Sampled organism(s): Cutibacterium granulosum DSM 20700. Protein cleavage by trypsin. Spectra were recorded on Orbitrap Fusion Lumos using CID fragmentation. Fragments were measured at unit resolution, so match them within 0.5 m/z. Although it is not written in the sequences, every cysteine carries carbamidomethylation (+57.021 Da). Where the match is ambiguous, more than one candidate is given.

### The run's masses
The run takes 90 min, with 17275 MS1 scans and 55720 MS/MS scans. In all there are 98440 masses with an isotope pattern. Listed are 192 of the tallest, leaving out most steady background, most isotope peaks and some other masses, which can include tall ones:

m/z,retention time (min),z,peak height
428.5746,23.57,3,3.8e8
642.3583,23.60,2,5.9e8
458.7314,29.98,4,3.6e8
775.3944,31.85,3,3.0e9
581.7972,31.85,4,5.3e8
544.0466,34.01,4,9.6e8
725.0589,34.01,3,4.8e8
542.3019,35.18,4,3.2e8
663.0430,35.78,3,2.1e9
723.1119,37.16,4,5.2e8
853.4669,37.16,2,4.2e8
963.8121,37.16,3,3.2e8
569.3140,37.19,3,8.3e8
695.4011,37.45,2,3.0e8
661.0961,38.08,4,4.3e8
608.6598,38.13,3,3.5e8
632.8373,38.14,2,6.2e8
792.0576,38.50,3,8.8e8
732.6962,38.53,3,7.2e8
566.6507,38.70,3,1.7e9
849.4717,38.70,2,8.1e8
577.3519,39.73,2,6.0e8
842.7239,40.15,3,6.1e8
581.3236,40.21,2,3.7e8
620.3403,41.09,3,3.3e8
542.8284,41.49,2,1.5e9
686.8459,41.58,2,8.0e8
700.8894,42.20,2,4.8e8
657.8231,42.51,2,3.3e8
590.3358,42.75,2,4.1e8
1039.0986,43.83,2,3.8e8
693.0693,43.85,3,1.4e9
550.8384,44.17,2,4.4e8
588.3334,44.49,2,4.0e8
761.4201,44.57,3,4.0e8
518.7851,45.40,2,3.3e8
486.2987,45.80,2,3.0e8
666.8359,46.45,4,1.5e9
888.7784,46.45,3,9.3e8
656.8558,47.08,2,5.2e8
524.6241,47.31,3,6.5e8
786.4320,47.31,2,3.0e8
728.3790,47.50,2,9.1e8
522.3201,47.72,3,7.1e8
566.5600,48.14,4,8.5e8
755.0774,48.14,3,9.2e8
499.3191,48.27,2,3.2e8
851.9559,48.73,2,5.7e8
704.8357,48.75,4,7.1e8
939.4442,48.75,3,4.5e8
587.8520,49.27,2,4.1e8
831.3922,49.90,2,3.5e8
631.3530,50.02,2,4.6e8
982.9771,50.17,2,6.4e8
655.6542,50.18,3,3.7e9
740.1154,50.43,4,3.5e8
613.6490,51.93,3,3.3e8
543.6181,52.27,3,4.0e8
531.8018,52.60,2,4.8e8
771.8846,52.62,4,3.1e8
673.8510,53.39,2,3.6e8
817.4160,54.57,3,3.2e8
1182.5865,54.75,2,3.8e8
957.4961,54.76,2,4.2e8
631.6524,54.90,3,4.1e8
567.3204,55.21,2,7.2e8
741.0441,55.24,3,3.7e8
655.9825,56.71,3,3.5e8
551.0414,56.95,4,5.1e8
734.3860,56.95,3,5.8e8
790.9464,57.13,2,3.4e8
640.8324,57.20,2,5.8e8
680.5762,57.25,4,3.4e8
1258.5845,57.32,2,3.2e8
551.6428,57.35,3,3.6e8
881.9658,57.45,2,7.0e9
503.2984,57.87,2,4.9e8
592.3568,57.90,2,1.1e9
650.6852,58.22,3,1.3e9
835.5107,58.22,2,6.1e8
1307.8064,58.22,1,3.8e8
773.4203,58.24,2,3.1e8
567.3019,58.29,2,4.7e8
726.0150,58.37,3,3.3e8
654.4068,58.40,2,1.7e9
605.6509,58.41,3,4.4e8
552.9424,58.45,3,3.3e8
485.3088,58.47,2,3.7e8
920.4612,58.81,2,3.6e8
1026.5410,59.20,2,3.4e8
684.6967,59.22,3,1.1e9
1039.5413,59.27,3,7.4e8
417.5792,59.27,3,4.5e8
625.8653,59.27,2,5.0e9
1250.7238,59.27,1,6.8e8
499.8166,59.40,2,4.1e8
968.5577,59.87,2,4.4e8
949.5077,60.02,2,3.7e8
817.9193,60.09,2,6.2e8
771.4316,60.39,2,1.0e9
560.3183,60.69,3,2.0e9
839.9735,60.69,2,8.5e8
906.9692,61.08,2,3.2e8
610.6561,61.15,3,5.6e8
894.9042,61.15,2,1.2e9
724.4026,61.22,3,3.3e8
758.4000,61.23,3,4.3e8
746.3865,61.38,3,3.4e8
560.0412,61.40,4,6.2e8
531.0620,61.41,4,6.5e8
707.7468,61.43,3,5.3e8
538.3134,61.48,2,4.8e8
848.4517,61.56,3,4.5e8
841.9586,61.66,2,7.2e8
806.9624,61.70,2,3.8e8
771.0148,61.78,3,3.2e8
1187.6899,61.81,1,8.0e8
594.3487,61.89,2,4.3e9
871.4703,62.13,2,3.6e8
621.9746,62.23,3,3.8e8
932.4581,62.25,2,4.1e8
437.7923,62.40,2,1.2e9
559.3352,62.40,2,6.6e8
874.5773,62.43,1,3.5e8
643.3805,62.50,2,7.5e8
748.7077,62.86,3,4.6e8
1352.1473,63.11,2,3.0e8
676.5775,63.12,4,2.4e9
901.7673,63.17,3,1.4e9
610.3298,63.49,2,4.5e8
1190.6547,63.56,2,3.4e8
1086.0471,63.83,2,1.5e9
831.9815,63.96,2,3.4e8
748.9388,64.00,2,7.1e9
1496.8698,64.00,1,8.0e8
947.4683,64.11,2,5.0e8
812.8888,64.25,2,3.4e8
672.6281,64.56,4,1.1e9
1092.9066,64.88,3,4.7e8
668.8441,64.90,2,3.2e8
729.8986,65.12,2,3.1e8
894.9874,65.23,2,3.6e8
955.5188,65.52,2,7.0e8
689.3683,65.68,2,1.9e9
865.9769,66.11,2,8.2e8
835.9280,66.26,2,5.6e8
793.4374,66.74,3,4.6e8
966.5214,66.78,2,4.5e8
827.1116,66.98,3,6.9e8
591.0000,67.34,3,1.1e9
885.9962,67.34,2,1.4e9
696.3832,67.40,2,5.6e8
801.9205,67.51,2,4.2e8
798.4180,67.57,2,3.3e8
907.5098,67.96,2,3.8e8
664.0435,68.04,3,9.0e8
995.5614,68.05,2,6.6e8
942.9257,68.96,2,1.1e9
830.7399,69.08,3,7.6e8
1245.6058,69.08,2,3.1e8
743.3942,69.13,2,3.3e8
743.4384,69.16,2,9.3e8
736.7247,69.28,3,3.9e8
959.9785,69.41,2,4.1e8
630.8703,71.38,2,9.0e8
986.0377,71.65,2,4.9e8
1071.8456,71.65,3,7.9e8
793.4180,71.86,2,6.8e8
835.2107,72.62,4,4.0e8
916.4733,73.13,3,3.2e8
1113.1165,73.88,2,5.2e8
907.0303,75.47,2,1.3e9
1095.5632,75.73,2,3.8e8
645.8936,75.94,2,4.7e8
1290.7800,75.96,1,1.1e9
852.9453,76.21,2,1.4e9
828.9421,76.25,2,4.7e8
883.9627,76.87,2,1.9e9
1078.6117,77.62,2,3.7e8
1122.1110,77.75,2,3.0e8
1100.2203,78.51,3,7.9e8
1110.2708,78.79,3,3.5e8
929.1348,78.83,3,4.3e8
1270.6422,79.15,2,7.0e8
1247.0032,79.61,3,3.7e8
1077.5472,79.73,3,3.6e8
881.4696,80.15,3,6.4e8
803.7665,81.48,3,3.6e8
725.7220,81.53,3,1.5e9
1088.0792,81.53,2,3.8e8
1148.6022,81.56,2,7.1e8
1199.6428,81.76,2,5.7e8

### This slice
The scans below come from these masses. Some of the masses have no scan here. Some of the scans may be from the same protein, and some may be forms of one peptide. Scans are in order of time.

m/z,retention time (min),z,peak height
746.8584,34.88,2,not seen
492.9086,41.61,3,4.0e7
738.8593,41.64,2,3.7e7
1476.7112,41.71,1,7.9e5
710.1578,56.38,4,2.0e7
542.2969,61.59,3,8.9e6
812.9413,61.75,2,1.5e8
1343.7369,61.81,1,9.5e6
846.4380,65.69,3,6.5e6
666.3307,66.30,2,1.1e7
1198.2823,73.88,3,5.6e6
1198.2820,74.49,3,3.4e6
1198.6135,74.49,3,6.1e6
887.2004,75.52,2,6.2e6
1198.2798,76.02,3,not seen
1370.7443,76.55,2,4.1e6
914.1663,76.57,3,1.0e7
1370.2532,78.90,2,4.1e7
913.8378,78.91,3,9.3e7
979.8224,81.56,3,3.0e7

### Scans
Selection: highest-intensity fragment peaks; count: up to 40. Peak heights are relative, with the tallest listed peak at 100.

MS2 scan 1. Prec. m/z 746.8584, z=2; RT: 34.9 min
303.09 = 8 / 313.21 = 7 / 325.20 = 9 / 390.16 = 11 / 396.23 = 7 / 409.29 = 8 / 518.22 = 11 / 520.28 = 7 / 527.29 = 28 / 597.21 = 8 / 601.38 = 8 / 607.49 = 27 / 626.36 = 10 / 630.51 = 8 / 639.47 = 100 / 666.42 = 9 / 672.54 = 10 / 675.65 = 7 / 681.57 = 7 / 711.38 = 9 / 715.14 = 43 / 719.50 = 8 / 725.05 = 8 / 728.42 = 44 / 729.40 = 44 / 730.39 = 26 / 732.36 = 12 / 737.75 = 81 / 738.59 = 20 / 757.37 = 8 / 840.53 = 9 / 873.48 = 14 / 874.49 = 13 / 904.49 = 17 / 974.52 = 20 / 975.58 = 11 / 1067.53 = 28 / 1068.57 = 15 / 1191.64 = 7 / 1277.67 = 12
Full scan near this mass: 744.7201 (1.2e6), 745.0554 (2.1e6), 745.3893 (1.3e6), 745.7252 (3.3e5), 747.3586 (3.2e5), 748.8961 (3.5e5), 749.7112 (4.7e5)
Assignments:
| m/z | ion |
|---|---|
| 303.09 | y3 |
| 390.16 | y4 |
| 527.29 | y5 |
| 626.36 | y6 |
| 757.37 | y7 |
| 904.49 | y8 |
| 1067.53 | y9 |
| 1277.67 | y11 |
| 639.47 | y11^2+ |
| 313.21 | b3 |
| 630.51 | y11-18^2+ |
| 409.29 | b4-17 |
| 737.75 | prec-18^2+ |
| 1068.57 | y9 isotope |
Call: TNPIYM[Oxidation]MVHSGAR 0.90 or TNPIYMM[Oxidation]VHSGAR 0.05
Too few site-determining ions to place the modification firmly.
Source protein: DNA-directed RNA polymerase subunit beta' (rpoC, A0A9X5LVD1)

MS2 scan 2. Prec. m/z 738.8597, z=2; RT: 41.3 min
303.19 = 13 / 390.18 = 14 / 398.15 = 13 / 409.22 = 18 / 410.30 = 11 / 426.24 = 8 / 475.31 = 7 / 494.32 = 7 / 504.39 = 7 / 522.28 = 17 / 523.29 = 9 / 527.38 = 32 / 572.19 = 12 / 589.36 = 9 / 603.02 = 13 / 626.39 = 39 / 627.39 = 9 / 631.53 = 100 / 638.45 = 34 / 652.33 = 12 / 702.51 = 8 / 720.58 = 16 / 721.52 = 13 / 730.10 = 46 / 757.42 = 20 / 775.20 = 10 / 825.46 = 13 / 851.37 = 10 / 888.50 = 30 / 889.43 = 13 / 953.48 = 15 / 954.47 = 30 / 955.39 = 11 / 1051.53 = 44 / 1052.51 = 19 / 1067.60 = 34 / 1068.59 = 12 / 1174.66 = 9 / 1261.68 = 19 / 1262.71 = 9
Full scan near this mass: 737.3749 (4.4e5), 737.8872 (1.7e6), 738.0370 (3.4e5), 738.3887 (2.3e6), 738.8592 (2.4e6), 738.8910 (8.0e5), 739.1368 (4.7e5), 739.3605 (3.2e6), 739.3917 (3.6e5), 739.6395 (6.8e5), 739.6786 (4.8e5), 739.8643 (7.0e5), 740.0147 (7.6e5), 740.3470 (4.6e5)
Relative to scan 1, this peptide measures about 16.00 Da lighter. Recurring here: that scan's y3, y4, y5, y6 and y7. Shifted by that mass, divided by the ion's charge: scan 1's y8 to 888.50, y9 to 1051.53, y11 to 1261.68, y11^2+ to 631.53.
Assignments:
| m/z | ion |
|---|---|
| 303.19 | y3 |
| 390.18 | y4 |
| 527.38 | y5 |
| 626.39 | y6 |
| 757.42 | y7 |
| 888.50 | y8 |
| 1051.53 | y9 |
| 1261.68 | y11 |
| 631.53 | y11^2+ |
| 426.24 | b4 |
| 589.36 | b5 |
| 851.37 | b7 |
| 1174.66 | b10 |
| 409.22 | b4-17 |
| 572.19 | b5-17 |
| 730.10 | prec-18^2+ |
| 627.39 | y6 isotope |
| 889.43 | y8 isotope |
| 1052.51 | y9 isotope |
| 1262.71 | y11 isotope |
Call: TNPIYMMVHSGAR 0.99
Source protein: DNA-directed RNA polymerase subunit beta' (rpoC, A0A9X5LVD1)

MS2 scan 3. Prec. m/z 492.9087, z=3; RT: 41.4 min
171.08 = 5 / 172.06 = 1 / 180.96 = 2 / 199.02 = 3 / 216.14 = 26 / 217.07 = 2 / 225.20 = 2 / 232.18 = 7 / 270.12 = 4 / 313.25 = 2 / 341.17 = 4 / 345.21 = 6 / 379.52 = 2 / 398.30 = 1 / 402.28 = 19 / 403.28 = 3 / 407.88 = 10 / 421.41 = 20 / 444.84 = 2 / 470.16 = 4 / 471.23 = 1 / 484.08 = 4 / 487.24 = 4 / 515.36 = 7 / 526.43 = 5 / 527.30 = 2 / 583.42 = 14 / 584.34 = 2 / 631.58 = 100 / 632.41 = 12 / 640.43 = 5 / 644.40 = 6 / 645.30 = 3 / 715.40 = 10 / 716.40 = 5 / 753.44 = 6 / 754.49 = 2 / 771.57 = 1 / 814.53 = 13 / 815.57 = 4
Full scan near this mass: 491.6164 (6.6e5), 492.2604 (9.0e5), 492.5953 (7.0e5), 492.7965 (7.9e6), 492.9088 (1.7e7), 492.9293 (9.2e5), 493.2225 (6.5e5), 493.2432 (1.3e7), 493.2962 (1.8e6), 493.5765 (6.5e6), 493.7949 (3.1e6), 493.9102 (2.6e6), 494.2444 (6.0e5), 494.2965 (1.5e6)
Assignments:
| m/z | ion |
|---|---|
| 379.52 | y7^2+ |
| 526.43 | y9^2+ |
| 631.58 | y11^2+ |
| 421.41 | y11^3+ |
| 216.14 | b2 |
| 313.25 | b3 |
| 199.02 | b2-17 |
Call: TNPIYMMVHSGAR 0.99
Source protein: DNA-directed RNA polymerase subunit beta' (rpoC, A0A9X5LVD1)

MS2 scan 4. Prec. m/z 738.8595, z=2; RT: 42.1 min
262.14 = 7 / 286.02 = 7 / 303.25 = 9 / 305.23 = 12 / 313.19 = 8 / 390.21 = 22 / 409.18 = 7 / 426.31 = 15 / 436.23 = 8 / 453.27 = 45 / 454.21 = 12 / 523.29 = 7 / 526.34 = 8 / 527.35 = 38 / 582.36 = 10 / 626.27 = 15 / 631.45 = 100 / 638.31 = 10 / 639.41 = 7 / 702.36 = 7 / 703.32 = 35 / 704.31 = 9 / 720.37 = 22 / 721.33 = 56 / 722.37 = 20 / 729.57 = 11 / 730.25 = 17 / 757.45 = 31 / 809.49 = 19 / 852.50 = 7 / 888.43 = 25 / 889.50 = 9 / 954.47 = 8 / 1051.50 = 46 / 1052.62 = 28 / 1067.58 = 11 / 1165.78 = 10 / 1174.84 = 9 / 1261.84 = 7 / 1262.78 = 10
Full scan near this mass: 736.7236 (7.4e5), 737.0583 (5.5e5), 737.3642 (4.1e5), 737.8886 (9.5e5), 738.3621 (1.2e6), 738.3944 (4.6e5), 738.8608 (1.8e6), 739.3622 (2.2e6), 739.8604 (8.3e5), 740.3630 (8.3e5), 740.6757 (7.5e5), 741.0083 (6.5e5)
The same neutral mass as scan 3, at another charge. The peaks in common include that scan's b3, y9^2+ and y11^2+.
Assignments:
| m/z | ion |
|---|---|
| 303.25 | y3 |
| 390.21 | y4 |
| 527.35 | y5 |
| 626.27 | y6 |
| 757.45 | y7 |
| 888.43 | y8 |
| 1051.50 | y9 |
| 526.34 | y9^2+ |
| 1261.84 | y11 |
| 631.45 | y11^2+ |
| 313.19 | b3 |
| 426.31 | b4 |
| 720.37 | b6 |
| 409.18 | b4-17 |
| 702.36 | b6-18 |
| 703.32 | b6-17 |
| 704.31 | b6-17 isotope |
| 889.50 | y8 isotope |
| 1052.62 | y9 isotope |
Call: TNPIYMMVHSGAR 0.99
Source protein: DNA-directed RNA polymerase subunit beta' (rpoC, A0A9X5LVD1)

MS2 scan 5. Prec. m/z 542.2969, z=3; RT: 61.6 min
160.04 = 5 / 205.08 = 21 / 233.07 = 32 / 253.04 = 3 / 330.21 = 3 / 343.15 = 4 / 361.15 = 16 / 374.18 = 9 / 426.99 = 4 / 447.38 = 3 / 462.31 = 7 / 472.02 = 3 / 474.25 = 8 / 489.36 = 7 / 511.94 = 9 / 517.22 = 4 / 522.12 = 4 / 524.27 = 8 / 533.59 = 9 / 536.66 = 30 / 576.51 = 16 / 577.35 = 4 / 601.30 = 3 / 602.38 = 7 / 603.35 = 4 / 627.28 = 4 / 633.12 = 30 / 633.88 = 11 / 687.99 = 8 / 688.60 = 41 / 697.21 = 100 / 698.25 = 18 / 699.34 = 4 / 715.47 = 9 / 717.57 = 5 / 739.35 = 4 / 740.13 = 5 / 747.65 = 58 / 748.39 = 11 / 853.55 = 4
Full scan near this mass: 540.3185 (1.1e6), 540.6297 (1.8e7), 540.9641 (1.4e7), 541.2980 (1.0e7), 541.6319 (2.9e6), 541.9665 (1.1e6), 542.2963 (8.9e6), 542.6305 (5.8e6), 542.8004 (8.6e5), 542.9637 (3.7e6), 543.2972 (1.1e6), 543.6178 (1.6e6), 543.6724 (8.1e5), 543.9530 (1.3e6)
Assignments:
| m/z | ion |
|---|---|
| 374.18 | y3 |
| 489.36 | y4 |
| 602.38 | y5 |
| 715.47 | y6 |
| 426.99 | y7^2+ |
| 462.31 | y8^2+ |
| 511.94 | y9^2+ |
| 576.51 | y10^2+ |
| 633.12 | y11^2+ |
| 697.21 | y12^2+ |
| 747.65 | y13^2+ |
| 233.07 | b2 |
| 361.15 | b3 |
| 474.25 | b4 |
| 740.13 | b13^2+ |
| 687.99 | y12-18^2+ |
| 343.15 | b3-18 |
| 205.08 | a2 |
| 536.66 | prec-18^3+ |
Call: MTQLEVAHILDNLK 0.99
Source protein: DNA-directed RNA polymerase subunit beta' (rpoC, A0A9X5LVD1)

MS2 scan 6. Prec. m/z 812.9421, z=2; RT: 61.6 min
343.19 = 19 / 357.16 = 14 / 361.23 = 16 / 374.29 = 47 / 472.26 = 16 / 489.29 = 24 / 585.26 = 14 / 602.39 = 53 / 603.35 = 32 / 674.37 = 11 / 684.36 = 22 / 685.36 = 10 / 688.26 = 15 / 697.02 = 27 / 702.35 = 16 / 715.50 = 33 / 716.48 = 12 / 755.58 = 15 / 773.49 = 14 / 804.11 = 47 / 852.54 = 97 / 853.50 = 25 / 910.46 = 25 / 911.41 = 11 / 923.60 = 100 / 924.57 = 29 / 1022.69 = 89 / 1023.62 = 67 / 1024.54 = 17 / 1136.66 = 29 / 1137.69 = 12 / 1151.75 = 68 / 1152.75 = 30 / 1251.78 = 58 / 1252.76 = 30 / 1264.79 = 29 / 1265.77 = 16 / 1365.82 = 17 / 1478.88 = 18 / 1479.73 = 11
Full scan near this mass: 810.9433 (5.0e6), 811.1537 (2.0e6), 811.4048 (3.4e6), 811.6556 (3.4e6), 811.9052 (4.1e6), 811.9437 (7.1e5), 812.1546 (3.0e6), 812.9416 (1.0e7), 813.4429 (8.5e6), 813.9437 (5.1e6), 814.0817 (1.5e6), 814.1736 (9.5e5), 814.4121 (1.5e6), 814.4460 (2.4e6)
Same neutral mass as scan 5, at another charge and at about the same time. Recurring here: that scan's b3, y3, y4, y5, y6 and y12^2+.
Assignments:
| m/z | ion |
|---|---|
| 374.29 | y3 |
| 489.29 | y4 |
| 602.39 | y5 |
| 715.50 | y6 |
| 852.54 | y7 |
| 923.60 | y8 |
| 1022.69 | y9 |
| 1151.75 | y10 |
| 1264.79 | y11 |
| 697.02 | y12^2+ |
| 361.23 | b3 |
| 702.35 | b6 |
| 773.49 | b7 |
| 910.46 | b8 |
| 1136.66 | b10 |
| 1251.78 | b11 |
| 1365.82 | b12 |
| 1478.88 | b13 |
| 472.26 | y4-17 |
| 343.19 | b3-18 |
| 585.26 | b5-18 |
| 684.36 | b6-18 |
| 674.37 | a6 |
| 804.11 | prec-18^2+ |
| 716.48 | y6 isotope |
| 853.50 | y7 isotope |
| 911.41 | b8 isotope |
| 924.57 | y8 isotope |
| 1137.69 | b10 isotope |
| 1152.75 | y10 isotope |
| 1252.76 | b11 isotope |
| 1265.77 | y11 isotope |
| 1479.73 | b13 isotope |
Call: MTQLEVAHILDNLK 0.99
Source protein: DNA-directed RNA polymerase subunit beta' (rpoC, A0A9X5LVD1)

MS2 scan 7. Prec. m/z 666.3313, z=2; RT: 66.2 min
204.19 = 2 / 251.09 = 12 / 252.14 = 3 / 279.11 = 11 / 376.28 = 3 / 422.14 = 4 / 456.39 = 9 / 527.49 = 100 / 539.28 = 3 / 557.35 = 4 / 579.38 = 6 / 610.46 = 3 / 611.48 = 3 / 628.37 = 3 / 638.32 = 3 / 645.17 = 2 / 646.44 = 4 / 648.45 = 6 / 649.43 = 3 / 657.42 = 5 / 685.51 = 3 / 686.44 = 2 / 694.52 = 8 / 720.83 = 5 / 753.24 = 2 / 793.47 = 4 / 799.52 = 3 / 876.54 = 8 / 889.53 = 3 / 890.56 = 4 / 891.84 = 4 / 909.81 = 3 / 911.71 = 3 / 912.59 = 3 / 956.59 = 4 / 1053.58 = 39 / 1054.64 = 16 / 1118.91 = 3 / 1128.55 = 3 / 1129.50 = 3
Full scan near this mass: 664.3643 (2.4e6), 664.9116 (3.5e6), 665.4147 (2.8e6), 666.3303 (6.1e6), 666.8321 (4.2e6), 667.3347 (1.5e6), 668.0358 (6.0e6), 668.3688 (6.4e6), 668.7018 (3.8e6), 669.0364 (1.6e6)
Assignments:
| m/z | ion |
|---|---|
| 204.19 | y2 |
| 579.38 | y5 |
| 694.52 | y6 |
| 793.47 | y7 |
| 956.59 | y8 |
| 1053.58 | y9 |
| 527.49 | y9^2+ |
| 279.11 | b2 |
| 376.28 | b3 |
| 539.28 | b4 |
| 638.32 | b5 |
| 753.24 | b6 |
| 1128.55 | b9 |
| 251.09 | a2 |
| 657.42 | prec-18^2+ |
| 1054.64 | y9 isotope |
Call: DYPYVDYLVGK 0.99
Source protein: DNA-directed RNA polymerase subunit beta' (rpoC, A0A9X5LVD1)

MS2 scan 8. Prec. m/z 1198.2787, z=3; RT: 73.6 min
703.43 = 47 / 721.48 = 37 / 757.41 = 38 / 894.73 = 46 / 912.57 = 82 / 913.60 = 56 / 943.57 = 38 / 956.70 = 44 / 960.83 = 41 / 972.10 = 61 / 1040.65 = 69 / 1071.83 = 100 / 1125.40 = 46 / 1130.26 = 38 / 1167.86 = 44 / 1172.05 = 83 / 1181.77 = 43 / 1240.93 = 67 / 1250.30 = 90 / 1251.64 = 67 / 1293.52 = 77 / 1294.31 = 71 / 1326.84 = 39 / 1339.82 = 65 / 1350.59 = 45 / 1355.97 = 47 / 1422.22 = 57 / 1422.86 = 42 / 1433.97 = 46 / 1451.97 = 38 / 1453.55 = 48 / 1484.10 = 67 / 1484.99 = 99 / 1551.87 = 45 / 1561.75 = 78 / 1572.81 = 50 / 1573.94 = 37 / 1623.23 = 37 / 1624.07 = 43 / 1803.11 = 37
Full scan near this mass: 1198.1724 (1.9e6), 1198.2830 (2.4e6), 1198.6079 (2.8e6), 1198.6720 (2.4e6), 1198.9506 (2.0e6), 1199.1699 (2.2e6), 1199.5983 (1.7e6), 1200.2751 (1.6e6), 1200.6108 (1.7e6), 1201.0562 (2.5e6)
Assignments:
| m/z | ion |
|---|---|
| 943.57 | y17^2+ |
| 972.10 | y18^2+ |
| 1172.05 | y22^2+ |
| 1250.30 | y24^2+ |
| 1293.52 | y25^2+ |
| 1350.59 | y26^2+ |
| 1422.22 | y28^2+ |
| 1572.81 | y30^2+ |
| 1125.40 | b22^2+ |
Call: DIGYDWGSLSGVTVSIGDVQ[Deamidated]TPPTKPQILAGYEK 0.60 or DIGYDWGSLSGVTVSIGDVQTPPTKPQ[Deamidated]ILAGYEK 0.20
Too few site-determining ions to place the modification firmly.
Source protein: DNA-directed RNA polymerase subunit beta' (rpoC, A0A9X5LVD1), if the peptide is right

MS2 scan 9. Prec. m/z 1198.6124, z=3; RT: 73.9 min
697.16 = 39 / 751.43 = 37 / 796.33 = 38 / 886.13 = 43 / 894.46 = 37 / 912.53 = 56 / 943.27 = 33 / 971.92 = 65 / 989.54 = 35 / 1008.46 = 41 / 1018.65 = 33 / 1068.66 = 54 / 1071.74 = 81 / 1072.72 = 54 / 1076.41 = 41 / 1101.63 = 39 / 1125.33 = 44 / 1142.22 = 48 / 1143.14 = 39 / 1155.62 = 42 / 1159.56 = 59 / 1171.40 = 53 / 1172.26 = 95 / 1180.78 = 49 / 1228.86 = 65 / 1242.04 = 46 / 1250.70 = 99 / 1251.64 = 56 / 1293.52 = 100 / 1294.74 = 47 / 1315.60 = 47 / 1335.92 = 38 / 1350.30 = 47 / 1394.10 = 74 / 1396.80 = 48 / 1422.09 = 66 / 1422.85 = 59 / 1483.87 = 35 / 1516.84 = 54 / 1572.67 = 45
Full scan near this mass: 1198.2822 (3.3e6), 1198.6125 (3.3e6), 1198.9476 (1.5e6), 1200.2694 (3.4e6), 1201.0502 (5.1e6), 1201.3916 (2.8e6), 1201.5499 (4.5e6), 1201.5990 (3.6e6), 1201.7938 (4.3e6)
Assignments:
| m/z | ion |
|---|---|
| 1018.65 | y9 |
| 971.92 | y18^2+ |
| 1172.26 | y22^2+ |
| 1293.52 | y25^2+ |
| 1350.30 | y26^2+ |
| 1394.10 | y27^2+ |
| 1422.09 | y28^2+ |
| 1572.67 | y30^2+ |
| 894.46 | b8 |
| 1125.33 | b22^2+ |
| 1076.41 | b21^2+ or b10-18 |
Call: DIGYDWGSLSGVTVSIGDVQ[Deamidated]TPPTKPQILAGYEK with an M+1 precursor 0.80 or DIGYDWGSLSGVTVSIGDVQTPPTKPQ[Deamidated]ILAGYEK with an M+1 precursor 0.10
Source protein: DNA-directed RNA polymerase subunit beta' (rpoC, A0A9X5LVD1)

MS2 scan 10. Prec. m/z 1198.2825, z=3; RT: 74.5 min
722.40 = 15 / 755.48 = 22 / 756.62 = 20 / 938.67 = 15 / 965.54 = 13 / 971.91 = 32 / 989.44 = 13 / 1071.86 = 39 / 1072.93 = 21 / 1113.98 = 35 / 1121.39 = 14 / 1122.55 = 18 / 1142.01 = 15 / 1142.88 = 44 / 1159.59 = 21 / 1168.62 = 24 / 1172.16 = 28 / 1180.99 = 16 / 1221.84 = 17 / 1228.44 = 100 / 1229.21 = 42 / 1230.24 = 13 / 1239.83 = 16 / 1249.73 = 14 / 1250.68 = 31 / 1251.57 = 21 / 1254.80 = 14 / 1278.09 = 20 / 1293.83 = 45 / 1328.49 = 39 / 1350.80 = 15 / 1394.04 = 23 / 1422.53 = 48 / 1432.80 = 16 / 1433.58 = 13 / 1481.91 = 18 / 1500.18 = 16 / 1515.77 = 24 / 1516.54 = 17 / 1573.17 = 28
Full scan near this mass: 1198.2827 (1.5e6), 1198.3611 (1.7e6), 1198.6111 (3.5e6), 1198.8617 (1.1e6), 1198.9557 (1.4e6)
Assignments:
| m/z | ion |
|---|---|
| 971.91 | y18^2+ |
| 1071.86 | y20^2+ |
| 1172.16 | y22^2+ |
| 1221.84 | y23^2+ |
| 1293.83 | y25^2+ |
| 1394.04 | y27^2+ |
| 1422.53 | y28^2+ |
| 1515.77 | y29^2+ |
| 1573.17 | y30^2+ |
| 1122.55 | y32^3+ |
| 989.44 | b9-18 |
| 1432.80 | b14-18 |
| 722.40 | a6 or y13^2+ |
Call: DIGYDWGSLSGVTVSIGDVQTPPTKPQ[Deamidated]ILAGYEK 0.55 or DIGYDWGSLSGVTVSIGDVQ[Deamidated]TPPTKPQILAGYEK 0.20
Too few site-determining ions to place the modification firmly.
Source protein: DNA-directed RNA polymerase subunit beta' (rpoC, A0A9X5LVD1), if the peptide is right

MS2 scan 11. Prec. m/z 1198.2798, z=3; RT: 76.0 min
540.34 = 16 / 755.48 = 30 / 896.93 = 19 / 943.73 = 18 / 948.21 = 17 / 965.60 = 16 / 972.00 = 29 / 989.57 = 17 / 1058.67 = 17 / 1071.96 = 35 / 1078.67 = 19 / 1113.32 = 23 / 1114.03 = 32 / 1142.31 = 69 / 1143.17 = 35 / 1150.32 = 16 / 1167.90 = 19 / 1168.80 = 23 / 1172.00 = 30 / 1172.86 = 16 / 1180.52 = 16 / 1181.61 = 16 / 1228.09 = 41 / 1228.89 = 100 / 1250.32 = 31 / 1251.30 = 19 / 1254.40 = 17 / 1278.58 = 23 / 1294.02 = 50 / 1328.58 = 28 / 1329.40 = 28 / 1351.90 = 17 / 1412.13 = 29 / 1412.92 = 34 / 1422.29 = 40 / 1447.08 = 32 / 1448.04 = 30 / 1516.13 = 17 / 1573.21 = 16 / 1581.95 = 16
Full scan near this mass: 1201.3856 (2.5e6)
Assignments:
| m/z | ion |
|---|---|
| 943.73 | y17^2+ |
| 972.00 | y18^2+ |
| 1071.96 | y20^2+ |
| 1172.00 | y22^2+ |
| 1250.32 | y24^2+ |
| 1294.02 | y25^2+ |
| 1422.29 | y28^2+ |
| 1573.21 | y30^2+ |
| 989.57 | b9-18 |
| 1278.58 | b25-18^2+ |
Call: DIGYDWGSLSGVTVSIGDVQTPPTKPQ[Deamidated]ILAGYEK 0.30 or DIGYDWGSLSGVTVSIGDVQ[Deamidated]TPPTKPQILAGYEK 0.20
Too few site-determining ions to place the modification firmly.
Source protein: DNA-directed RNA polymerase subunit beta' (rpoC, A0A9X5LVD1), if the peptide is right

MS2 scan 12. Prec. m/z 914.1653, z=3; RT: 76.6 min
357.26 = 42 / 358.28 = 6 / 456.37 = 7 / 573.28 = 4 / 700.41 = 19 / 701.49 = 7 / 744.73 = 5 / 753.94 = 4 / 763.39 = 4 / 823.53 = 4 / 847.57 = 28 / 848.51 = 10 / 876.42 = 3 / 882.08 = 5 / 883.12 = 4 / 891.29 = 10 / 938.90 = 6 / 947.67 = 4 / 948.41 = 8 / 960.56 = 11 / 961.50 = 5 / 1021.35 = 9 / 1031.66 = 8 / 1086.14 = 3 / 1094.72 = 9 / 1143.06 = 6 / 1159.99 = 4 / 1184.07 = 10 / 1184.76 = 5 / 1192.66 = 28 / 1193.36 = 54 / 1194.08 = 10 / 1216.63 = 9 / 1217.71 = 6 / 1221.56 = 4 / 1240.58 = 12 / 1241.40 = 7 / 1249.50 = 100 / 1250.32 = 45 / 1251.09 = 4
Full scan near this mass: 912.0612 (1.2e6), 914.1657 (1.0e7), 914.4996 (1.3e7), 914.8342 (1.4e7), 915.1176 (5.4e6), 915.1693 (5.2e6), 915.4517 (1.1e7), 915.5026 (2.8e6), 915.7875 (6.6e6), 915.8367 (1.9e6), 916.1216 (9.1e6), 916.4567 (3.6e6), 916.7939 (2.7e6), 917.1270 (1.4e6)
Assignments:
| m/z | ion |
|---|---|
| 357.26 | y3 |
| 456.37 | y4 |
| 700.41 | y6 |
| 847.57 | y7 |
| 960.56 | y8 |
| 1031.66 | y9 |
| 1216.63 | y11 |
| 1094.72 | b10 |
| 891.29 | b17^2+ |
| 947.67 | b18^2+ |
| 1021.35 | b19^2+ |
| 1143.06 | b21^2+ |
| 753.94 | b14-18^2+ |
| 882.08 | b17-18^2+ |
| 1184.07 | b22-18^2+ or b22-17^2+ |
| 1192.66 | b22^2+ or b11-17 |
| 1249.50 | b23^2+ or y23^2+ |
| 358.28 | y3 isotope |
| 701.49 | y6 isotope |
| 848.51 | y7 isotope |
| 961.50 | y8 isotope |
| 1217.71 | y11 isotope |
Call: ELRPDGSILLDTTLGQAIFN[Deamidated]EVLPK 0.85
Source protein: DNA-directed RNA polymerase subunit beta' (rpoC, A0A9X5LVD1)

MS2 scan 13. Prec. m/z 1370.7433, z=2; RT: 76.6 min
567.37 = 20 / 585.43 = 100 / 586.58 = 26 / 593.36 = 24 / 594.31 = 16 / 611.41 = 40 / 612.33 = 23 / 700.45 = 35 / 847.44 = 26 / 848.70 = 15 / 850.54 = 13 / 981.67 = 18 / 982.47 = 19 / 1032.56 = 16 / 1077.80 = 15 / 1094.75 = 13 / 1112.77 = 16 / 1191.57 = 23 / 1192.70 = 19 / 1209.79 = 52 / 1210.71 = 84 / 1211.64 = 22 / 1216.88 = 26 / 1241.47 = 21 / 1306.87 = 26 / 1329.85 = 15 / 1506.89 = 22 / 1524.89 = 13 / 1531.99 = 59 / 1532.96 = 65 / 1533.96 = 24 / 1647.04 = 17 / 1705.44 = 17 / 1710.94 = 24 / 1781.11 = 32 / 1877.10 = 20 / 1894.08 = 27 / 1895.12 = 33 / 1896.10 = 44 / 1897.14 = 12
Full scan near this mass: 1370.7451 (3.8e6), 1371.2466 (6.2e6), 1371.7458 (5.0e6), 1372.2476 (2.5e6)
The same neutral mass as scan 12, at another charge and at about the same time. Recurring here: scan 12's b10, y6, y7 and y11.
Assignments:
| m/z | ion |
|---|---|
| 585.43 | y5 |
| 700.45 | y6 |
| 847.44 | y7 |
| 1216.88 | y11 |
| 1329.85 | y12 |
| 1531.99 | y14 |
| 1647.04 | y15 |
| 611.41 | b5 |
| 981.67 | b9 |
| 1094.75 | b10 |
| 1209.79 | b11 |
| 1524.89 | b14 |
| 1781.11 | b17 |
| 1894.08 | b18 |
| 567.37 | y5-18 |
| 593.36 | b5-18 |
| 850.54 | b8-18 |
| 1077.80 | b10-17 |
| 1191.57 | b11-18 |
| 1506.89 | b14-18 |
| 1877.10 | b18-17 |
| 586.58 | y5 isotope |
| 1532.96 | y14 isotope |
| 1895.12 | b18 isotope |
Call: ELRPDGSILLDTTLGQAIFN[Deamidated]EVLPK 0.80
Source protein: DNA-directed RNA polymerase subunit beta' (rpoC, A0A9X5LVD1), if the peptide is right

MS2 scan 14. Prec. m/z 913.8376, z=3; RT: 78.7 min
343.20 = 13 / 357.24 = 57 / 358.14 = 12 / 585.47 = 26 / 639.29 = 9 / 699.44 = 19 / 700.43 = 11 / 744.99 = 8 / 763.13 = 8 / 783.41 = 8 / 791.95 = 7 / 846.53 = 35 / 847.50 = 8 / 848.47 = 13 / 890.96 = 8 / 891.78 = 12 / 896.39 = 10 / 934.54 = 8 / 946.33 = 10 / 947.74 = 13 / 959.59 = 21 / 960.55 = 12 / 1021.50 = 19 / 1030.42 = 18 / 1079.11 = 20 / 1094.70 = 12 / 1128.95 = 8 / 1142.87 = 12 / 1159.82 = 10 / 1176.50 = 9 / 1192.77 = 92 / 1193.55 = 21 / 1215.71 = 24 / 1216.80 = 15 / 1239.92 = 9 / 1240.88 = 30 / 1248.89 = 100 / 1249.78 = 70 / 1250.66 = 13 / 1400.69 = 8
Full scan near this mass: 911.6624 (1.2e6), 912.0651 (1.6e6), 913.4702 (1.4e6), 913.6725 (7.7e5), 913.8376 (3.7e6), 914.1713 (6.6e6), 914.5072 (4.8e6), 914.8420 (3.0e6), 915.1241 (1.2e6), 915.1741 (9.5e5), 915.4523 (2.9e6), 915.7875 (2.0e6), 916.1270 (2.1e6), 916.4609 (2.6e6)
Against scan 12, this peptide measures about 0.98 Da lighter. Shared peaks include scan 12's b10, b17^2+, b18^2+, b19^2+, b21^2+ and y3.
Assignments:
| m/z | ion |
|---|---|
| 357.24 | y3 |
| 585.47 | y5 |
| 699.44 | y6 |
| 846.53 | y7 |
| 959.59 | y8 |
| 1215.71 | y11 |
| 1094.70 | b10 |
| 763.13 | b14^2+ |
| 890.96 | b17^2+ |
| 947.74 | b18^2+ |
| 1021.50 | b19^2+ |
| 1142.87 | b21^2+ |
| 1248.89 | b23^2+ |
| 783.41 | b15-17^2+ |
| 1239.92 | b23-18^2+ |
| 358.14 | y3 isotope |
| 847.50 | y7 isotope |
| 960.55 | y8 isotope |
| 1216.80 | y11 isotope |
Call: ELRPDGSILLDTTLGQAIFNEVLPK 0.90
Source protein: DNA-directed RNA polymerase subunit beta' (rpoC, A0A9X5LVD1)

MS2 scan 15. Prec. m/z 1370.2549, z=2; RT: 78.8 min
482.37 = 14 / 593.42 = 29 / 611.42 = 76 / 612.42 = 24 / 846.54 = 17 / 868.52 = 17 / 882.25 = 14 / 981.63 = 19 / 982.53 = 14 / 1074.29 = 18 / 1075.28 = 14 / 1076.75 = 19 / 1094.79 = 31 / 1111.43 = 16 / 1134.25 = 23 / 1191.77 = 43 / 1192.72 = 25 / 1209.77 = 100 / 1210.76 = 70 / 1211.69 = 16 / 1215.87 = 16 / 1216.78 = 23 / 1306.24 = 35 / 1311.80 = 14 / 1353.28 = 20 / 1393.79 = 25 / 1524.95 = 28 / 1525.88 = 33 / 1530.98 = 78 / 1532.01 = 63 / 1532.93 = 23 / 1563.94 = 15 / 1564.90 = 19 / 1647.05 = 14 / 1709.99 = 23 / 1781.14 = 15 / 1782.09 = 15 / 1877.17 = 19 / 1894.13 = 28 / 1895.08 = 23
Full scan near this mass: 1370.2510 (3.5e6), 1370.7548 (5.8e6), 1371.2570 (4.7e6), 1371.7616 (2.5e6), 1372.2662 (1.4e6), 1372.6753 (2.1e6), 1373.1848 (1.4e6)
Same neutral mass as scan 14, in a different charge state and at about the same time. The peaks in common include scan 14's b10, y7 and y11.
Assignments:
| m/z | ion |
|---|---|
| 846.54 | y7 |
| 1215.87 | y11 |
| 1530.98 | y14 |
| 611.42 | b5 |
| 868.52 | b8 |
| 981.63 | b9 |
| 1094.79 | b10 |
| 1209.77 | b11 |
| 1524.95 | b14 |
| 1709.99 | b16 |
| 1781.14 | b17 |
| 1894.13 | b18 |
| 1311.80 | y12-17 |
| 593.42 | b5-18 |
| 1076.75 | b10-18 |
| 1191.77 | b11-18 |
| 1393.79 | b13-18 |
| 1563.94 | b15-18 |
| 1564.90 | b15-17 |
| 1877.17 | b18-17 |
| 612.42 | b5 isotope |
| 982.53 | b9 isotope |
| 1210.76 | b11 isotope |
| 1525.88 | b14 isotope |
| 1532.01 | y14 isotope |
| 1782.09 | b17 isotope |
| 1895.08 | b18 isotope |
Call: ELRPDGSILLDTTLGQAIFNEVLPK 0.90
Source protein: DNA-directed RNA polymerase subunit beta' (rpoC, A0A9X5LVD1)

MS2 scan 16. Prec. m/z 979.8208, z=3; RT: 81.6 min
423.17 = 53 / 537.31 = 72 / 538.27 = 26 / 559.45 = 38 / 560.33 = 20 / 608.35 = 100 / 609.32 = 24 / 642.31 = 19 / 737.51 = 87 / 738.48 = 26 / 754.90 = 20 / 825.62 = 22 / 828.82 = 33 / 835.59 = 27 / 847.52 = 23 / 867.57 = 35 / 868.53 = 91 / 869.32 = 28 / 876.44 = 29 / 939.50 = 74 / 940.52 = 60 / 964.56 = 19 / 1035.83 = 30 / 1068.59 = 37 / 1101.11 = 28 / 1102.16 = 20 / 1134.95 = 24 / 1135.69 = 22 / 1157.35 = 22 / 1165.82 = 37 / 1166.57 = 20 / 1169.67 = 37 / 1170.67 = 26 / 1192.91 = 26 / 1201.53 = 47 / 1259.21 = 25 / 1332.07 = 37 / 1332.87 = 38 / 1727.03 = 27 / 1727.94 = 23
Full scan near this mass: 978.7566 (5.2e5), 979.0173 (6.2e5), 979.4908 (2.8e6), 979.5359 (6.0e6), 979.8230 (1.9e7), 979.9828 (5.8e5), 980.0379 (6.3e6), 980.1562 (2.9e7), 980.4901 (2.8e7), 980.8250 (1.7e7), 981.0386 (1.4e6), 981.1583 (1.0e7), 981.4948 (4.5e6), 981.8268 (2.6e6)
Assignments:
| m/z | ion |
|---|---|
| 423.17 | y3 |
| 537.31 | y4 |
| 608.35 | y5 |
| 737.51 | y6 |
| 868.53 | y7 |
| 939.50 | y8 |
| 1068.59 | y9 |
| 1169.67 | y10 |
| 867.57 | b7 |
| 828.82 | b14^2+ |
| 1101.11 | b19^2+ |
| 1165.82 | b20^2+ |
| 1201.53 | b21^2+ |
| 1332.07 | b23^2+ |
| 754.90 | b13-18^2+ |
| 642.31 | b10^2+ or y11^2+ |
| 876.44 | b15-18^2+ or b15-17^2+ |
| 1035.83 | b18^2+ or y18^2+ |
| 538.27 | y4 isotope |
| 609.32 | y5 isotope |
| 738.48 | y6 isotope |
| 1170.67 | y10 isotope |
Call: RQDLIQIWTEATAELTEAMEANFTR 0.99
Source protein: DNA-directed RNA polymerase subunit beta' (rpoC, A0A9X5LVD1)

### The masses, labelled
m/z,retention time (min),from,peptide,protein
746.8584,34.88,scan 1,TNPIYM[Oxidation]MVHSGAR (site uncertain),rpoC
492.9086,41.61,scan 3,TNPIYMMVHSGAR,rpoC
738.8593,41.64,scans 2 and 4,TNPIYMMVHSGAR,rpoC
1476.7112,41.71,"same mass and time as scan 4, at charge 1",TNPIYMMVHSGAR,rpoC
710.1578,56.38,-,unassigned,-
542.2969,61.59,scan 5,MTQLEVAHILDNLK,rpoC
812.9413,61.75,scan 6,MTQLEVAHILDNLK,rpoC
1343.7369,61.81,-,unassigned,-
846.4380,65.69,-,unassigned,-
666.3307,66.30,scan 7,DYPYVDYLVGK,rpoC
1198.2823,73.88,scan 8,DIGYDWGSLSGVTVSIGDVQ[Deamidated]TPPTKPQILAGYEK (uncertain),"rpoC, if the peptide is right"
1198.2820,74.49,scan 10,DIGYDWGSLSGVTVSIGDVQTPPTKPQ[Deamidated]ILAGYEK (uncertain),"rpoC, if the peptide is right"
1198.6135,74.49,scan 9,DIGYDWGSLSGVTVSIGDVQ[Deamidated]TPPTKPQILAGYEK with an M+1 precursor (uncertain),rpoC
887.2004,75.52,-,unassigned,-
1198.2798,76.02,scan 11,DIGYDWGSLSGVTVSIGDVQTPPTKPQ[Deamidated]ILAGYEK (only a guess),"rpoC, if the peptide is right"
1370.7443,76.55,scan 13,ELRPDGSILLDTTLGQAIFN[Deamidated]EVLPK (uncertain),"rpoC, if the peptide is right"
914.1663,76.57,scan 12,ELRPDGSILLDTTLGQAIFN[Deamidated]EVLPK,rpoC
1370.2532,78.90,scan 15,ELRPDGSILLDTTLGQAIFNEVLPK,rpoC
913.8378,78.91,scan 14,ELRPDGSILLDTTLGQAIFNEVLPK,rpoC
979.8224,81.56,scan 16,RQDLIQIWTEATAELTEAMEANFTR,rpoC

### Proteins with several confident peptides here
- Scans 1, 2, 3, 4, 5, 6, 7, 9, 12, 14, 15 and 16: 6 peptides of DNA-directed RNA polymerase subunit beta' (rpoC, A0A9X5LVD1). These scans cover residues 637-672, 686-733 and 753-790 of its 1293 residues. Scans 8, 10, 11 and 13 may belong here too.